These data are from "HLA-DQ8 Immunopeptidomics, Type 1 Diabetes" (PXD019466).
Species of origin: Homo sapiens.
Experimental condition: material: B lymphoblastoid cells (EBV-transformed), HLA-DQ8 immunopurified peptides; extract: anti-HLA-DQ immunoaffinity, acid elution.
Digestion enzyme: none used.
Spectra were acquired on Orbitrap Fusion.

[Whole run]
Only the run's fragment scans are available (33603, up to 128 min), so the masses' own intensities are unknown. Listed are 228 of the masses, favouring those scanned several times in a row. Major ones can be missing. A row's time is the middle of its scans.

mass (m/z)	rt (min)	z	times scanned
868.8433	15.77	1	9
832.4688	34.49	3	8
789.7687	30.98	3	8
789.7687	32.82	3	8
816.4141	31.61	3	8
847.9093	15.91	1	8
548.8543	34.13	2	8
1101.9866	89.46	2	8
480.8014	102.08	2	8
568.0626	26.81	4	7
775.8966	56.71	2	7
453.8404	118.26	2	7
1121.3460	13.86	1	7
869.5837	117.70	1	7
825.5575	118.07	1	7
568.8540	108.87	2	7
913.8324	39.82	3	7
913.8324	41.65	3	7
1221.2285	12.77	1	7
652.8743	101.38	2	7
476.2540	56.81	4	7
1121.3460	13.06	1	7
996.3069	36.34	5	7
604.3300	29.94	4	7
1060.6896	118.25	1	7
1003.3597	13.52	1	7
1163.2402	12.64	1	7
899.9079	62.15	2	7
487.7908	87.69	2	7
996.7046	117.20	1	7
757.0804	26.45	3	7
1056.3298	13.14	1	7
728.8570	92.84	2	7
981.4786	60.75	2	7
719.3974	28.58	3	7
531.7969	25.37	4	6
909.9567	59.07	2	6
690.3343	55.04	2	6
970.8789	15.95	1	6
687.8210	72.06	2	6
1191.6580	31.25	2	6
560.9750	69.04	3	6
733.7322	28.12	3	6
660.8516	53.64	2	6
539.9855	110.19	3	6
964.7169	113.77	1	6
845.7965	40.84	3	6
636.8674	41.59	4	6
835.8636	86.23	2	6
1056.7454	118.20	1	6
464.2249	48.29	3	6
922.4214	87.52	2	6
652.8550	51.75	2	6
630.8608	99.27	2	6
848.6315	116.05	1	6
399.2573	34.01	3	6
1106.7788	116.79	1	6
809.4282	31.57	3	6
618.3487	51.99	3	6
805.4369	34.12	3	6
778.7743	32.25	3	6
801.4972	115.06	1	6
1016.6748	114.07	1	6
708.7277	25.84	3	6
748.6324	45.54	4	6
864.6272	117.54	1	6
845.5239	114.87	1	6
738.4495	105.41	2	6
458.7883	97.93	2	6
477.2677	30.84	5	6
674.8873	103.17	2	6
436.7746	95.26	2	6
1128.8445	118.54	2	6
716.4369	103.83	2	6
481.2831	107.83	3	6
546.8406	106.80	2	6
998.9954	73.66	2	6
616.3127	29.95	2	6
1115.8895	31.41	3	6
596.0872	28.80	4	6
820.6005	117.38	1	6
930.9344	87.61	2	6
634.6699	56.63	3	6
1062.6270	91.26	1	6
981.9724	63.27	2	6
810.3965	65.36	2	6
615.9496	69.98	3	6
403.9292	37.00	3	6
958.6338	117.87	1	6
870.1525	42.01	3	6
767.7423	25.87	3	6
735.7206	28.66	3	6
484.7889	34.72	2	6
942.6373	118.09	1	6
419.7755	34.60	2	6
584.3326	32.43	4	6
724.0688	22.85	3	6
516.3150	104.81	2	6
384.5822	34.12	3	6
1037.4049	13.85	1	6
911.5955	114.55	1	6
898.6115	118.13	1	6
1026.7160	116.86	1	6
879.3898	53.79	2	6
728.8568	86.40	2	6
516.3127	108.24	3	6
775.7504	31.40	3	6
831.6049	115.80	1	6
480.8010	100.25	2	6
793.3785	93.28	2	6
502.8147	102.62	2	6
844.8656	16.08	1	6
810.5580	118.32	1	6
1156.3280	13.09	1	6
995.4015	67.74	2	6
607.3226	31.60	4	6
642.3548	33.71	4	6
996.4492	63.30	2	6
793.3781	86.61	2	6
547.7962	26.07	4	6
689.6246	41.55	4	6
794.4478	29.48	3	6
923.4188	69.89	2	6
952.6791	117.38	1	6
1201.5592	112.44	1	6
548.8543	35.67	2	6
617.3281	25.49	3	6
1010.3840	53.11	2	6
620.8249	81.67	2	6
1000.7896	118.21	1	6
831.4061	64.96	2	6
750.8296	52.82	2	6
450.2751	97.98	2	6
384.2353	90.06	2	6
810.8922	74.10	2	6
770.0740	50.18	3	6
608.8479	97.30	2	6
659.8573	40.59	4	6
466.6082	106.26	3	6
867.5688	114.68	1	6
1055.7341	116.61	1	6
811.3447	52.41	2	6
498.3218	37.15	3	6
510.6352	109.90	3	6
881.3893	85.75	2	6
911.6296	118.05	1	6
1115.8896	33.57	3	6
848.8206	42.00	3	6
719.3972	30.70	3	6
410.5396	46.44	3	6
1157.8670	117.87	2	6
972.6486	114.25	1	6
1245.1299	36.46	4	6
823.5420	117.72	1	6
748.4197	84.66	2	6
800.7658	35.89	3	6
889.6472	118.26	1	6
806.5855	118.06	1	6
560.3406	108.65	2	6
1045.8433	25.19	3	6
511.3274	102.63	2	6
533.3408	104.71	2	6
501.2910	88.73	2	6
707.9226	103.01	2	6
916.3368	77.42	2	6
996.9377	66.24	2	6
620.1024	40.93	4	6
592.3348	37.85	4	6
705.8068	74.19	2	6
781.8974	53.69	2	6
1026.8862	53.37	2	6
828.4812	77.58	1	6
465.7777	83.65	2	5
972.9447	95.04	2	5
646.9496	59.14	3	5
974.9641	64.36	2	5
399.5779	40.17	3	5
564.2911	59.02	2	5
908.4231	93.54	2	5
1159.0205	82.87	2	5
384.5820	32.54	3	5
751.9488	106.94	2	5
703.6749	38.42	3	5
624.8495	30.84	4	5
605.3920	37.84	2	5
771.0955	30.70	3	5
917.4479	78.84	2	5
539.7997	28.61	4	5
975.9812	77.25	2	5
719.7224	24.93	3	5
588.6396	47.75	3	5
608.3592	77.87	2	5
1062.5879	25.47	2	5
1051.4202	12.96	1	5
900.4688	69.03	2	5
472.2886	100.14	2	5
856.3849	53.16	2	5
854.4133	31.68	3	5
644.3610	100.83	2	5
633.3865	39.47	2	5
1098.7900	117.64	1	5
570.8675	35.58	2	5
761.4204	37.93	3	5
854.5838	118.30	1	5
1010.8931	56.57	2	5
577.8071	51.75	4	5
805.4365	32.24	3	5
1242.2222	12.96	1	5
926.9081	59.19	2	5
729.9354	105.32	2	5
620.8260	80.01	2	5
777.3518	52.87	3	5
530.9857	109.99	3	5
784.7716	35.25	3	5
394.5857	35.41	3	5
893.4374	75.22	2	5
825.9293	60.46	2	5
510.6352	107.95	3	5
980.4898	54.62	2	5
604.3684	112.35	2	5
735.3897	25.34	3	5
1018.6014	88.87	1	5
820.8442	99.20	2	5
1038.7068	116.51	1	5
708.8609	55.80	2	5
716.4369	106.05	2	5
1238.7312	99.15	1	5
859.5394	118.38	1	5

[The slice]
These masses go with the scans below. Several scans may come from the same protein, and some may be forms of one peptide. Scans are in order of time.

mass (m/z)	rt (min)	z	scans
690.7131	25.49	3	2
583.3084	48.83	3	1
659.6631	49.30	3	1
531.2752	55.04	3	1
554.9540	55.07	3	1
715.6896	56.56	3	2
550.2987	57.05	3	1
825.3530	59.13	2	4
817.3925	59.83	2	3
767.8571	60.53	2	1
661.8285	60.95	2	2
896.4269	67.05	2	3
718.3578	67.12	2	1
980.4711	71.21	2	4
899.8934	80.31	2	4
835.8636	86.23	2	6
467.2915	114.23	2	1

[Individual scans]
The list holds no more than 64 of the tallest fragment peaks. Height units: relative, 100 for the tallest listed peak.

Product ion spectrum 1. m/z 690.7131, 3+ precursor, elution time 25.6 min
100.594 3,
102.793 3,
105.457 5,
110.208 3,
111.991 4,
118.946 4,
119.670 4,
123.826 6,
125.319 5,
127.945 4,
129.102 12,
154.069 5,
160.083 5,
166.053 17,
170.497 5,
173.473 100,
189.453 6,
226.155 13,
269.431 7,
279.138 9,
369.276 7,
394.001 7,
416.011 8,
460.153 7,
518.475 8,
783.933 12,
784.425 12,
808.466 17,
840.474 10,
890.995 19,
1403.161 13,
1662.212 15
Top candidate: KDFKEQVIHHFVAVILM[Oxidation]
Certainty: high
From: Ceramide synthase 4 (CERS4, Q9HA82)
Peak assignments:
166.053,y1+
279.138,y2+
808.466,y7+
840.474,y14++

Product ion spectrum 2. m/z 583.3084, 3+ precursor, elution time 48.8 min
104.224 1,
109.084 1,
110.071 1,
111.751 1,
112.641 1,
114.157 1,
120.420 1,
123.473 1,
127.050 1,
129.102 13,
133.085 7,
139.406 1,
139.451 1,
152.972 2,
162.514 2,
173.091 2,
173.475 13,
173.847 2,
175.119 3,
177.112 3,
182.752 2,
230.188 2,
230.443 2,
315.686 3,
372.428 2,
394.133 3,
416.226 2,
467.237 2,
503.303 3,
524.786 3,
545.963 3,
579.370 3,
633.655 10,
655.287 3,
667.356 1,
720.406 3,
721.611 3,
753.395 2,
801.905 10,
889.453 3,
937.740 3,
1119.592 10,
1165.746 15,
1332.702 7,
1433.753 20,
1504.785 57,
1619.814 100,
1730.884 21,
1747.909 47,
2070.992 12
Top candidate: KDATNVAAAFEEAVRR
Certainty: very high
From: Ras-related protein Rab-9A (RAB9A, P51151)
Peak assignments:
175.119,y1+
315.686,y5++
1119.592,y10+
1332.702,y12+
1433.753,y13+
1504.785,y14+
1619.814,y15+
889.453,y7-NH3+
801.905,y15-NH3++
753.395,b8-H2O+
1747.909,prec+
173.091,int. AT

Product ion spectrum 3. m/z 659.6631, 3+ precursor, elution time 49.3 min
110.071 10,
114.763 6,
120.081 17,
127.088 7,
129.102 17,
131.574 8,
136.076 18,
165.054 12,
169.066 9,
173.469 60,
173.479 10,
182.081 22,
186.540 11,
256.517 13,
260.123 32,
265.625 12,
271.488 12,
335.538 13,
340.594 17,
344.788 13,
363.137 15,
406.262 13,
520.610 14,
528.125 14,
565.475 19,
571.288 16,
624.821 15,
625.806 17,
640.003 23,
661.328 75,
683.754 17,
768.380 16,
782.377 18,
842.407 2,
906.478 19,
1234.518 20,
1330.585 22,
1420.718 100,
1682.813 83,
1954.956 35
Top candidate: GPSGQKTIHSEQAVFDIY
Certainty: high
From: CD166 antigen (ALCAM, Q13740)
Peak assignments:
182.081,y1+
906.478,b9+
625.806,b12++
661.328,b13++
1420.718,b14+
1682.813,b16+
127.088,a2+
110.071,Imm-H
120.081,Imm-F
136.076,Imm-Y

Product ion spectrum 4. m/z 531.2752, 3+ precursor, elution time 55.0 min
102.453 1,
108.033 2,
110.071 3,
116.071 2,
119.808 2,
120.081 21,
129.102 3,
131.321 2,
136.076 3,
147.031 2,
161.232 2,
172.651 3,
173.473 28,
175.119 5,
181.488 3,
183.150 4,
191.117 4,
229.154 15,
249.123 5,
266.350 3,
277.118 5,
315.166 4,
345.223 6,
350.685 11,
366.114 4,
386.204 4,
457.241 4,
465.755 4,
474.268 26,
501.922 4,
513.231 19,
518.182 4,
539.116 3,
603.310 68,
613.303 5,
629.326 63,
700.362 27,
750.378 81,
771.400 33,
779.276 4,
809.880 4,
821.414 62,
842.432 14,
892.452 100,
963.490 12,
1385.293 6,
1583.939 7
Top candidate: KDATNVAAAFEEAVR
Certainty: very high
From: Ras-related protein Rab-9A (RAB9A, P51151)
Peak assignments:
175.119,y1+
345.223,y3+
474.268,y4+
603.310,y5+
750.378,y6+
821.414,y7+
892.452,y8+
963.490,y9+
315.166,b3+
629.326,b6+
700.362,b7+
350.685,b7++
771.400,b8+
386.204,b8++
842.432,b9+
457.241,y4-NH3+
513.231,b5-NH3+
249.123,int. FE-CO
277.118,int. FE
120.081,Imm-F

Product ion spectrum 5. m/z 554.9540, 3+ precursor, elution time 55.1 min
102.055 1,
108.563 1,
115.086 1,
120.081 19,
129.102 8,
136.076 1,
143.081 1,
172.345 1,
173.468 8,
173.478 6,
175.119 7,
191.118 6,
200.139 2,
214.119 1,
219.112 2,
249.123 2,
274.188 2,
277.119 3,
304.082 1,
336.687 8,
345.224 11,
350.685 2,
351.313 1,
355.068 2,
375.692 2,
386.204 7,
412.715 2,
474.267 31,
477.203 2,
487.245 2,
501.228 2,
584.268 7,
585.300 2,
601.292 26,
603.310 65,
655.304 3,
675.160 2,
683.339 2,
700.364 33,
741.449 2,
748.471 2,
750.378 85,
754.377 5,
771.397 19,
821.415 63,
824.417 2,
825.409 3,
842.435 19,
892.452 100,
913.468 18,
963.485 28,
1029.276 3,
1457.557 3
Relative to scan 4, this peptide measures about 71.04 Da heavier. The peaks in common include that scan's y1+, y3+, y4+, y5+, y6+, y7+, y8+ and y9+. Moved by the same mass: that scan's b3+ to 386.204 (b4+ here), b6+ to 700.364 (b7+ here), b7+ to 771.397 (b8+ here), b8+ to 842.435 (b9+ here), b9+ to 913.468 (b10+ here).
Top candidate: AKDATNVAAAFEEAVR
Certainty: very high
From: Ras-related protein Rab-9A (RAB9A, P51151)
Peak assignments:
175.119,y1+
274.188,y2+
345.224,y3+
474.267,y4+
603.310,y5+
750.378,y6+
375.692,y6++
821.415,y7+
892.452,y8+
963.485,y9+
200.139,b2+
386.204,b4+
601.292,b6+
700.364,b7+
350.685,b7++
771.397,b8+
842.435,b9+
913.468,b10+
585.300,y5-H2O+
584.268,b6-NH3+
683.339,b7-NH3+
754.377,b8-NH3+
824.417,b9-H2O+
825.409,b9-NH3+
412.715,b9-H2O++
115.086,int. AA-CO
143.081,int. AA
191.118,int. AF-CO
214.119,int. NV
219.112,int. AF
249.123,int. FE-CO
277.119,int. FE
102.055,Imm-E
120.081,Imm-F

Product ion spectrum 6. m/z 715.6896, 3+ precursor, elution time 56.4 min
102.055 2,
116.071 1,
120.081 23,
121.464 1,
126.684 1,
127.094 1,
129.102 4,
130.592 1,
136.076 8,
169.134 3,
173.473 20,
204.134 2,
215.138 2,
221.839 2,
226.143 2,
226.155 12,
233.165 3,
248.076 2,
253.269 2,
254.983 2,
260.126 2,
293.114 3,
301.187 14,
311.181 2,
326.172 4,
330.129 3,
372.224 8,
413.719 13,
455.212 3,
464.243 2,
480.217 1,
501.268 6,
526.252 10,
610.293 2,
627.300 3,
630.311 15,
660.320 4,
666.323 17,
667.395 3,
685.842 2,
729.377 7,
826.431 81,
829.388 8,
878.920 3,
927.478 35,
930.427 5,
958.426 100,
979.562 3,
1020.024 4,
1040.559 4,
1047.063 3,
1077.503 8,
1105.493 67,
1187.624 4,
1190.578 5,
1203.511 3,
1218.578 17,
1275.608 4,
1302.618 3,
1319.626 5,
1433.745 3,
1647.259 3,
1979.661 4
Top candidate: GPRPEEYEFLTPVEEAPKG
Certainty: very high
From: Rho GDP-dissociation inhibitor 2 (ARHGDIB, P52566)
Peak assignments:
204.134,y2+
301.187,y3+
372.224,y4+
501.268,y5+
630.311,y6+
729.377,y7+
826.431,y8+
413.719,y8++
927.478,y9+
464.243,y9++
1040.559,y10+
1187.624,y11+
311.181,b3+
666.323,b6+
829.388,b7+
958.426,b8+
1105.493,b9+
1218.578,b10+
1319.626,b11+
660.320,b11++
930.427,a8+
1077.503,a9+
1190.578,a10+
215.138,int. LT
226.155,int. PK
293.114,int. EY
326.172,int. PVE
330.129,int. EEA
455.212,int. PVEE
526.252,int. PVEEA
102.055,Imm-E
120.081,Imm-F
136.076,Imm-Y

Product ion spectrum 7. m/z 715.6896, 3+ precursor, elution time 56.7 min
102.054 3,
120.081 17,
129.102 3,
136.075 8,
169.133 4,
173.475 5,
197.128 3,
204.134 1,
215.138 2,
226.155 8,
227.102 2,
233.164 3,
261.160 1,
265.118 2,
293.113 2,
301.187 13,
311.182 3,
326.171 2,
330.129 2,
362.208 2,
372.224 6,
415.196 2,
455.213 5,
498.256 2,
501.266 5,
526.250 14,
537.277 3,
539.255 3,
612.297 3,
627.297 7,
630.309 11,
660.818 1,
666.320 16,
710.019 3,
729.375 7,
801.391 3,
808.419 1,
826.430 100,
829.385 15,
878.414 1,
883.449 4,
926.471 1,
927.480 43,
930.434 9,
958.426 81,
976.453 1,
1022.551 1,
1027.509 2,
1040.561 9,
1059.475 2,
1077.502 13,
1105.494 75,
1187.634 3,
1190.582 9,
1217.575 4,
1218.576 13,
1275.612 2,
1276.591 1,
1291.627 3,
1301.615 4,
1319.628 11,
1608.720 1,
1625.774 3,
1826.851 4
The same precursor as scan 6 and at about the same time. Shared peaks include that scan's y4+, y5+, y6+, y7+, y8+, y9+, y10+ and y11+.
Top candidate: GPRPEEYEFLTPVEEAPKG
Certainty: very high
From: Rho GDP-dissociation inhibitor 2 (ARHGDIB, P52566)
Peak assignments:
204.134,y2+
301.187,y3+
372.224,y4+
501.266,y5+
630.309,y6+
729.375,y7+
826.430,y8+
927.480,y9+
1040.561,y10+
1187.634,y11+
311.182,b3+
537.277,b5+
666.320,b6+
829.385,b7+
415.196,b7++
958.426,b8+
1105.494,b9+
1218.576,b10+
1319.628,b11+
612.297,y6-H2O+
808.419,y8-H2O+
1022.551,y10-H2O+
1301.615,b11-H2O+
878.414,b15-H2O++
1826.851,b16-H2O+
801.391,a7+
930.434,a8+
1077.502,a9+
1190.582,a10+
1291.627,a11+
169.133,int. PV-CO
197.128,int. PV
215.138,int. LT
226.155,int. PK
227.102,int. PE
233.164,int. FL-CO
261.160,int. FL
265.118,int. EY-CO
293.113,int. EY
326.171,int. PVE
330.129,int. EEA
362.208,int. FLT
455.213,int. PVEE
526.250,int. PVEEA
102.054,Imm-E
120.081,Imm-F
136.075,Imm-Y

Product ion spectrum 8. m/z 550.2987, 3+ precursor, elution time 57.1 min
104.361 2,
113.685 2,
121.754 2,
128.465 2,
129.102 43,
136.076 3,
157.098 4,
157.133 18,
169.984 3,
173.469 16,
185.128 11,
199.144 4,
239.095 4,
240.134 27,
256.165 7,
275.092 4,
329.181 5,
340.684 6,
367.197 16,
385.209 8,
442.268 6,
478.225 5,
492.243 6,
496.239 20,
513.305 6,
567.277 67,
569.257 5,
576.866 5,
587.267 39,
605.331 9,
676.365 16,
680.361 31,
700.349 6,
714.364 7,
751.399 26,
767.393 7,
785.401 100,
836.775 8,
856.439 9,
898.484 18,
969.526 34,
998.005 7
Top candidate: VVKEEEAIALAEKYG
Certainty: very high
From: Ras-related protein Rab-27A (RAB27A, P51159)
Peak assignments:
367.197,y3+
496.239,y4+
567.277,y5+
680.361,y6+
340.684,y6++
751.399,y7+
199.144,b2+
714.364,b6+
785.401,b7+
898.484,b8+
969.526,b9+
478.225,y4-H2O+
767.393,b7-H2O+
157.133,int. AI-CO
185.128,int. AI
256.165,int. AIA
329.181,int. AEK
385.209,int. EAIA
442.268,int. LAEK
492.243,int. AEKY
136.076,Imm-Y

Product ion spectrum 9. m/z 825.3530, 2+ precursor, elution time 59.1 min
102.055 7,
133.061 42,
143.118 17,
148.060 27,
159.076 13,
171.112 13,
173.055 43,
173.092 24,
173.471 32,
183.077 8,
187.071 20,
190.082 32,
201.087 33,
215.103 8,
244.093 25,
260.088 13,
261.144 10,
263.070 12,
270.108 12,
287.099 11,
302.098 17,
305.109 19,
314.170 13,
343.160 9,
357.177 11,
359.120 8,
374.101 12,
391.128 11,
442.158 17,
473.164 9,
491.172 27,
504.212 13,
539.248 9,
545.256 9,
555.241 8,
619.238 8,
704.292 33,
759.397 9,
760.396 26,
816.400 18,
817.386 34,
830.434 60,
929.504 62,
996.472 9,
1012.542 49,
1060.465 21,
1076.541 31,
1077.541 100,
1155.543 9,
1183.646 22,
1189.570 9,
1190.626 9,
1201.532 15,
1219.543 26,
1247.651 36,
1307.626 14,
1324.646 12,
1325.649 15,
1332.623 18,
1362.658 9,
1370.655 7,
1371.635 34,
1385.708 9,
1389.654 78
Top candidate: AELQDM[Oxidation]INEVDADGN
Certainty: very high
From: Calmodulin-1 (CALM1, P0DP23)
Peak assignments:
133.061,y1+
190.082,y2+
305.109,y3+
491.172,y5+
201.087,b2+
314.170,b3+
704.292,b6+
817.386,b7+
1060.465,b9+
173.055,y2-NH3+
287.099,y3-H2O+
359.120,y4-NH3+
473.164,y5-H2O+
183.077,b2-H2O+
539.248,b5-H2O+
173.092,a2+
244.093,int. ADG
302.098,int. DAD
343.160,int. NEV
357.177,int. LQD
391.128,int. QDM[Oxidation]
504.212,int. LQDM[Oxidation]
102.055,Imm-E
Probably co-isolated: EASDGIM[Oxidation]VARGDLGIE, charge 2, m/z 824.90; its peaks: y1+ 148.060, y2+ 261.144, y7+ 759.397, y8+ 830.434, y9+ 929.504, y10+ 1076.541

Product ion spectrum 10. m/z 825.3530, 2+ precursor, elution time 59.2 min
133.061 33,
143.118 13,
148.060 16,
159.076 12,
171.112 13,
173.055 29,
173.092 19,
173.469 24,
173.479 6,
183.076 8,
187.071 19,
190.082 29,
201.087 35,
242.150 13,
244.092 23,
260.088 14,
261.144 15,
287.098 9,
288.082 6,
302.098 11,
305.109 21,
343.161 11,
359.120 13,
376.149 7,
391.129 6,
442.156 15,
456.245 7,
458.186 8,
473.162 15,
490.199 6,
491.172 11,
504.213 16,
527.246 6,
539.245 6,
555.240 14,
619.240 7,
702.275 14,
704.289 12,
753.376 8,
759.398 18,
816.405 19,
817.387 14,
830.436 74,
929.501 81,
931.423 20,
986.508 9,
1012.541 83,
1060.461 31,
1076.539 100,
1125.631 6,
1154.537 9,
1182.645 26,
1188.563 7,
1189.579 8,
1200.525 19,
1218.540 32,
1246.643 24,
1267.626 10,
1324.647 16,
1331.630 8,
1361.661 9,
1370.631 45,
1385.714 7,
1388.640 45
Same precursor as scan 9 and at about the same time. Recurring here: that scan's b2+, b6+, b9+, y1+, y2+, y3+ and y5+.
Top candidate: AELQDM[Oxidation]INEVDADGN
Certainty: very high
From: Calmodulin-1 (CALM1, P0DP23)
Peak assignments:
133.061,y1+
190.082,y2+
305.109,y3+
376.149,y4+
491.172,y5+
201.087,b2+
704.289,b6+
931.423,b8+
1060.461,b9+
173.055,y2-NH3+
287.098,y3-H2O+
288.082,y3-NH3+
359.120,y4-NH3+
473.162,y5-H2O+
183.076,b2-H2O+
539.245,b5-H2O+
753.376,b7-CH4SO+
173.092,a2+
244.092,int. ADG
302.098,int. DAD
343.161,int. NEV
391.129,int. QDM[Oxidation]
456.245,int. INEV
458.186,int. NEVD
490.199,int. DM[Oxidation]IN
504.213,int. LQDM[Oxidation]
Probably co-isolated: EASDGIM[Oxidation]VARGDLGIE, charge 2, m/z 824.90; its peaks: y1+ 148.060, y2+ 261.144, y7+ 759.398, y8+ 830.436, y9+ 929.501, y10+ 1076.539, b12+ 1218.540, y12+ 1246.643, b13+ 1331.630, b14+ 1388.640

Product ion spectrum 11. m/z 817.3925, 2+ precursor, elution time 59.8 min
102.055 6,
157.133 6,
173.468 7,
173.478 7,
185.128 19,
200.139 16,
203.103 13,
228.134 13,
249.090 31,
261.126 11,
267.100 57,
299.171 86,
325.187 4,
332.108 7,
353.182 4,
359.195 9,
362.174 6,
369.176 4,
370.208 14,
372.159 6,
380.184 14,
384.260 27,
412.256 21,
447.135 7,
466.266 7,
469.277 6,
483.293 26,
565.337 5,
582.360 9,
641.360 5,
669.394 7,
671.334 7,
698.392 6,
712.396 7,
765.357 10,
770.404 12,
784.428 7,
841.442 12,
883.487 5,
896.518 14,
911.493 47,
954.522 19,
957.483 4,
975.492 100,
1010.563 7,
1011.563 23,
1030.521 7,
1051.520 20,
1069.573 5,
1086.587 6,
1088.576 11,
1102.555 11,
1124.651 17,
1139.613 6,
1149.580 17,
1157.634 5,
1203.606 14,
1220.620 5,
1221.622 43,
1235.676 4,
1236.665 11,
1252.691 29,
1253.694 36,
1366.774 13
Top candidate: VDSEDLPLNISREM[Oxidation]
Certainty: high
From: Heat shock protein HSP 90-alpha (HSP90AA1, P07900) (or a close relative)
Peak assignments:
765.357,y6+
975.492,y8+
1088.576,y9+
1203.606,y10+
911.493,y8-CH4SO+
957.483,y8-H2O+
1139.613,y10-CH4SO+
102.055,Imm-E
Probably co-isolated: LANIAVDKANLEIM[Oxidation]T, charge 2, m/z 816.44; its peaks: b2+ 185.128, y2+ 267.100, b3+ 299.171, y3+ 380.184, b4+ 412.256, b5+ 483.293, b6+ 582.360, b9+ 896.518, b10+ 1010.563, y10+ 1149.580, y11+ 1220.620, b12+ 1252.691

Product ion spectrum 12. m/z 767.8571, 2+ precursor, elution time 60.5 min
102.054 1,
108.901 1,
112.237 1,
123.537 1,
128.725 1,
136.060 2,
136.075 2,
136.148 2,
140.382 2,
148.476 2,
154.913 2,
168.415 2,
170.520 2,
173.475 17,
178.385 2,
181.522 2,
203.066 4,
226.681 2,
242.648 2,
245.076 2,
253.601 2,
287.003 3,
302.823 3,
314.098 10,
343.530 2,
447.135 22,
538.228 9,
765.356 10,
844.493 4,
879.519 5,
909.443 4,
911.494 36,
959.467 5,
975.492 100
Top candidate: DSEDLPLNISREM[Oxidation]
Certainty: high
From: Heat shock protein HSP 90-alpha (HSP90AA1, P07900) (or a close relative)
Peak assignments:
538.228,y4+
765.356,y6+
975.492,y8+
203.066,b2+
447.135,b4+
911.494,y8-CH4SO+
314.098,b3-H2O+
245.076,int. ED
102.054,Imm-E

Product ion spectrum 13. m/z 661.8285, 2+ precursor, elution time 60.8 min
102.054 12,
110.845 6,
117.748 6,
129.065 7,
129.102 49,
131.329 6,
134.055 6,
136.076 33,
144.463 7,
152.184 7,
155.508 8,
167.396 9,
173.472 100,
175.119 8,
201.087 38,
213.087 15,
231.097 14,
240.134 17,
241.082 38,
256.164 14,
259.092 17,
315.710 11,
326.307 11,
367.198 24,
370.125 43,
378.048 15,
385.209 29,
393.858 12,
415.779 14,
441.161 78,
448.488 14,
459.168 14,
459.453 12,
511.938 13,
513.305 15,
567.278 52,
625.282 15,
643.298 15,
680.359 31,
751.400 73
Compared with scan 8, the neutral mass is about 326.23 Da lighter. The peaks in common include that scan's y3+, y5+, y6+ and y7+. Moved by the same mass: that scan's b7+ to 459.168 (b4+ here), b9+ to 643.298 (b6+ here).
Top candidate: EEEAIALAEKYG
Certainty: very high
From: Ras-related protein Rab-27A (RAB27A, P51159)
Peak assignments:
367.198,y3+
567.278,y5+
680.359,y6+
751.400,y7+
259.092,b2+
459.168,b4+
643.298,b6+
241.082,b2-H2O+
370.125,b3-H2O+
441.161,b4-H2O+
625.282,b6-H2O+
102.054,a1+
231.097,a2+
201.087,int. EA
256.164,int. AIA
385.209,int. EAIA
136.076,Imm-Y

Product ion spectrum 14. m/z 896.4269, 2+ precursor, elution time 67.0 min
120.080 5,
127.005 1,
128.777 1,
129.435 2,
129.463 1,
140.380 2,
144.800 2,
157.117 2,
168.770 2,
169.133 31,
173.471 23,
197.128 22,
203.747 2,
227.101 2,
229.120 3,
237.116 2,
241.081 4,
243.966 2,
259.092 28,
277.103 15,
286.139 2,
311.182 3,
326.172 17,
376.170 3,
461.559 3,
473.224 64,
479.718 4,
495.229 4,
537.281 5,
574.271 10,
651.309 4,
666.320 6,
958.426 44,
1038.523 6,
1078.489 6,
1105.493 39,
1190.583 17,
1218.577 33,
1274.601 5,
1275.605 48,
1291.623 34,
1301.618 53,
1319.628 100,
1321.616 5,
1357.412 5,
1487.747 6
Compared with scan 6, this peptide measures about 353.21 Da lighter. The peaks in common include that scan's b3+, b6+, b8+, b9+, b10+ and b11+. Moved by the same mass: that scan's y6+ to 277.103 (y2+ here), y7+ to 376.170 (y3+ here), y8+ to 473.224 (y4+ here), y9+ to 574.271 (y5+ here).
Top candidate: GPRPEEYEFLTPVEE
Certainty: very high
From: Rho GDP-dissociation inhibitor 2 (ARHGDIB, P52566)
Peak assignments:
277.103,y2+
376.170,y3+
473.224,y4+
574.271,y5+
311.182,b3+
537.281,b5+
666.320,b6+
958.426,b8+
479.718,b8++
1105.493,b9+
1218.577,b10+
1319.628,b11+
259.092,y2-H2O+
1301.618,b11-H2O+
651.309,b11-H2O++
1190.583,a10+
1291.623,a11+
169.133,int. PV-CO
197.128,int. PV
227.101,int. PE
229.120,int. VE
326.172,int. PVE
120.080,Imm-F

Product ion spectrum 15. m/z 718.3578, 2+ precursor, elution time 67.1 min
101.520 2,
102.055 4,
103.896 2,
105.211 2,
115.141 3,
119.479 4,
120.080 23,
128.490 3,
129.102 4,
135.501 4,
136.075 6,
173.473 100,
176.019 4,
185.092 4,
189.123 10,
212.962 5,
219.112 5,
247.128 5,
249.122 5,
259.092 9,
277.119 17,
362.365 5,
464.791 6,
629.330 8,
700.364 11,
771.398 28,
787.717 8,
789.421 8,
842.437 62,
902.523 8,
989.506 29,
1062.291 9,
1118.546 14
Compared with scan 4, the neutral mass is about 156.10 Da lighter. Shared peaks include scan 4's b6+, b7+, b8+ and b9+. Shifted by that mass: scan 4's y3+ to 189.123 (y2+ here).
Top candidate: KDATNVAAAFEEAV
Certainty: very high
From: Ras-related protein Rab-9A (RAB9A, P51151)
Peak assignments:
189.123,y2+
629.330,b6+
700.364,b7+
771.398,b8+
842.437,b9+
989.506,b10+
1118.546,b11+
219.112,int. AF
249.122,int. FE-CO
259.092,int. EE
277.119,int. FE
102.055,Imm-E
120.080,Imm-F

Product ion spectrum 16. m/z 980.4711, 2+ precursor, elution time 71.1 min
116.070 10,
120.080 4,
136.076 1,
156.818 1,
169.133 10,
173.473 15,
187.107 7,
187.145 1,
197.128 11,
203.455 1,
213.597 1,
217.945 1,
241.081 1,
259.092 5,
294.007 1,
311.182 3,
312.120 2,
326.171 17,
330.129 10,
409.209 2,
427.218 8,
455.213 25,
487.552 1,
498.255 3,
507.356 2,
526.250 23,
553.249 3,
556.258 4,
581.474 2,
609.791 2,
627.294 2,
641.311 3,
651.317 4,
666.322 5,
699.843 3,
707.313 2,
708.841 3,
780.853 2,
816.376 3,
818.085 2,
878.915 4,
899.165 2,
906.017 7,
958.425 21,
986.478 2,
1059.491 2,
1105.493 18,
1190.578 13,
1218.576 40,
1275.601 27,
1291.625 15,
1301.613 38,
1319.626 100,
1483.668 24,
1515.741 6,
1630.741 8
Against scan 14, the neutral mass is about 168.09 Da heavier. The peaks in common include that scan's b3+, b6+, b8+, b9+, b10+ and b11+. Moved by the same mass: scan 14's y4+ to 641.311 (y6+ here).
Top candidate: GPRPEEYEFLTPVEEAP
Certainty: very high
From: Rho GDP-dissociation inhibitor 2 (ARHGDIB, P52566)
Peak assignments:
116.070,y1+
187.107,y2+
641.311,y6+
311.182,b3+
666.322,b6+
958.425,b8+
1105.493,b9+
553.249,b9++
1218.576,b10+
609.791,b10++
1319.626,b11+
708.841,b12++
1515.741,b13+
526.250,y5-H2O+
1301.613,b11-H2O+
699.843,b12-H2O++
1190.578,a10+
1291.625,a11+
169.133,int. PV-CO
197.128,int. PV
241.081,int. EE-H2O
259.092,int. EE
312.120,int. EEA-H2O
326.171,int. PVE
330.129,int. EEA
427.218,int. TPVE
455.213,int. PVEE
120.080,Imm-F
136.076,Imm-Y

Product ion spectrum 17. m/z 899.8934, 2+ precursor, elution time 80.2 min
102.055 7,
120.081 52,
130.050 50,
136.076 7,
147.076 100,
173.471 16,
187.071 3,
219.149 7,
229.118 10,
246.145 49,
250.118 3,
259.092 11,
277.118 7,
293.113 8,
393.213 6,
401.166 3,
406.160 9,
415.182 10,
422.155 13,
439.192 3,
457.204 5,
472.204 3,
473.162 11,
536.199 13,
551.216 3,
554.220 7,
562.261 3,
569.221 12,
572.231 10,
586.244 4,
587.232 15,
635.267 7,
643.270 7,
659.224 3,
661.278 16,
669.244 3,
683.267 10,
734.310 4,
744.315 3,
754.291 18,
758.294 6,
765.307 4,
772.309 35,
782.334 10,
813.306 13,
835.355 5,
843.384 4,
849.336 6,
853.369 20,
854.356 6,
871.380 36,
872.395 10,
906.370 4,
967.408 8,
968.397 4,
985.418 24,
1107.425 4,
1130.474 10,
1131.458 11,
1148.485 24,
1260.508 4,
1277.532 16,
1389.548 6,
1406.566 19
Top candidate: ADIDGDGQVNYEEFVQ
Certainty: very high
From: Calmodulin-1 (CALM1, P0DP23)
Peak assignments:
147.076,y1+
246.145,y2+
393.213,y3+
187.071,b2+
415.182,b4+
472.204,b5+
587.232,b6+
772.309,b8+
871.380,b9+
985.418,b10+
1148.485,b11+
1277.532,b12+
1406.566,b13+
130.050,y1-NH3+
229.118,y2-NH3+
569.221,b6-H2O+
754.291,b8-H2O+
853.369,b9-H2O+
854.356,b9-NH3+
967.408,b10-H2O+
968.397,b10-NH3+
1130.474,b11-H2O+
1131.458,b11-NH3+
1260.508,b12-NH3+
1389.548,b13-NH3+
744.315,a8+
843.384,a9+
259.092,int. EE
277.118,int. EF
293.113,int. YE
401.166,int. DIDG
406.160,int. EEF
422.155,int. YEE
536.199,int. NYEE
102.055,Imm-E
120.081,Imm-F
136.076,Imm-Y

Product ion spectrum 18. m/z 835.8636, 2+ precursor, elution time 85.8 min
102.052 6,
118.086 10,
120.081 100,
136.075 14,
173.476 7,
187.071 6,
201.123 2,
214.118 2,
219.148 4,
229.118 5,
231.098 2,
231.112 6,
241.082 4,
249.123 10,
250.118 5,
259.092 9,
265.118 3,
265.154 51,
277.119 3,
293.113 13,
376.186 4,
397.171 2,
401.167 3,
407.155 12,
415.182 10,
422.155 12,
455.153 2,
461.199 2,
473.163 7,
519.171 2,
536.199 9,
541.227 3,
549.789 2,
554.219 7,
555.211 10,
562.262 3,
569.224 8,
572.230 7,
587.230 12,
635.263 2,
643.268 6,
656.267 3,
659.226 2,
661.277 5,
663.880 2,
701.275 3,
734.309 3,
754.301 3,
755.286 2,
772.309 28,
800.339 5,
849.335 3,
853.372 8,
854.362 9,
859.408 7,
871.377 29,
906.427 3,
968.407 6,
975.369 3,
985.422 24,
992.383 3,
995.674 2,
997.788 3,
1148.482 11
Against scan 17, the neutral mass is about 128.06 Da lighter. The peaks in common include scan 17's b2+, b4+, b6+, b8+, b9+, b10+ and b11+. Moved by the same mass: that scan's y2+ to 118.086 (y1+ here), y3+ to 265.154 (y2+ here).
Top candidate: ADIDGDGQVNYEEFV
Certainty: very high
From: Calmodulin-1 (CALM1, P0DP23)
Peak assignments:
118.086,y1+
265.154,y2+
800.339,y6+
187.071,b2+
415.182,b4+
587.230,b6+
772.309,b8+
871.377,b9+
985.422,b10+
1148.482,b11+
376.186,y3-H2O+
397.171,b4-H2O+
569.224,b6-H2O+
754.301,b8-H2O+
755.286,b8-NH3+
853.372,b9-H2O+
201.123,int. DI-CO
214.118,int. VN
229.118,int. DI
231.098,int. EE-CO
241.082,int. EE-H2O
249.123,int. EF-CO
259.092,int. EE
265.118,int. YE-CO
277.119,int. EF
293.113,int. YE
401.167,int. DIDG
407.155,int. NYE
422.155,int. YEE
536.199,int. NYEE
120.081,Imm-F
136.075,Imm-Y

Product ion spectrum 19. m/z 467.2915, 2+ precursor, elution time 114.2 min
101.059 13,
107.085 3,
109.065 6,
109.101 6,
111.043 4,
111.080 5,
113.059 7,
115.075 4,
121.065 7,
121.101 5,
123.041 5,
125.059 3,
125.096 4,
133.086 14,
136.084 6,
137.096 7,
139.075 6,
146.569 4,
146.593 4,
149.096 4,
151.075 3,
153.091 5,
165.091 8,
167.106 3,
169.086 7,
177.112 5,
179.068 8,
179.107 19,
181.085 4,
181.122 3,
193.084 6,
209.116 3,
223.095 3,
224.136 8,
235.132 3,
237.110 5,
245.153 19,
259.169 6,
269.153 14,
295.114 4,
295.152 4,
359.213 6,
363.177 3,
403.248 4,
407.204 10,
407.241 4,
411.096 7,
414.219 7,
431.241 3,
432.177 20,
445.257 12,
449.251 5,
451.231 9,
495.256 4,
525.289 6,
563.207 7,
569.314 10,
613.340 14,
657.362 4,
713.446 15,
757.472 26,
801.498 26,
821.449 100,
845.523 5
Top candidate: none found

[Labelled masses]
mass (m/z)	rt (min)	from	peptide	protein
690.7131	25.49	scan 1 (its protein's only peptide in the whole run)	KDFKEQVIHHFVAVILM[Oxidation]	CERS4 (rests on one peptide)
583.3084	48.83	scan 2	KDATNVAAAFEEAVRR	RAB9A
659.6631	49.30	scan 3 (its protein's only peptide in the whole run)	GPSGQKTIHSEQAVFDIY	ALCAM (rests on one peptide)
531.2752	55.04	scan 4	KDATNVAAAFEEAVR	RAB9A
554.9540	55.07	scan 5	AKDATNVAAAFEEAVR	RAB9A
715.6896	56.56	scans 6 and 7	GPRPEEYEFLTPVEEAPKG	ARHGDIB
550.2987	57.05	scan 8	VVKEEEAIALAEKYG	RAB27A
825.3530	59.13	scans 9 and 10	AELQDM[Oxidation]INEVDADGN	CALM1
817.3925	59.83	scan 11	VDSEDLPLNISREM[Oxidation]	HSP90AA1 (or a close relative)
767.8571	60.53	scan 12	DSEDLPLNISREM[Oxidation]	HSP90AA1 (or a close relative)
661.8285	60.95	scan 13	EEEAIALAEKYG	RAB27A
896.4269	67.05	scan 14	GPRPEEYEFLTPVEE	ARHGDIB
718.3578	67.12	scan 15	KDATNVAAAFEEAV	RAB9A
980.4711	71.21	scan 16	GPRPEEYEFLTPVEEAP	ARHGDIB
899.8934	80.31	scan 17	ADIDGDGQVNYEEFVQ	CALM1
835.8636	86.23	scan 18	ADIDGDGQVNYEEFV	CALM1
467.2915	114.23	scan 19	unassigned	-

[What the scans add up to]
- Scans 2, 4, 5 and 15: 4 peptides of Ras-related protein Rab-9A (RAB9A, P51151). These scans cover residues 155-171 of its 201 residues.
- Scans 6, 7, 14 and 16: 3 peptides of Rho GDP-dissociation inhibitor 2 (ARHGDIB, P52566). These scans cover residues 147-165 of its 201 residues.
- Scans 8 and 13: 2 peptides of Ras-related protein Rab-27A (RAB27A, P51159). These scans cover residues 142-156 of its 221 residues.
- Scans 9, 10, 17 and 18: 3 peptides of Calmodulin-1 (CALM1, P0DP23). These scans cover residues 47-61 and 129-144 of its 149 residues.
- Scans 11 and 12: 2 peptides of Heat shock protein HSP 90-alpha (HSP90AA1, P07900). These scans cover residues 389-402 of its 732 residues. Each could also come from a close relative.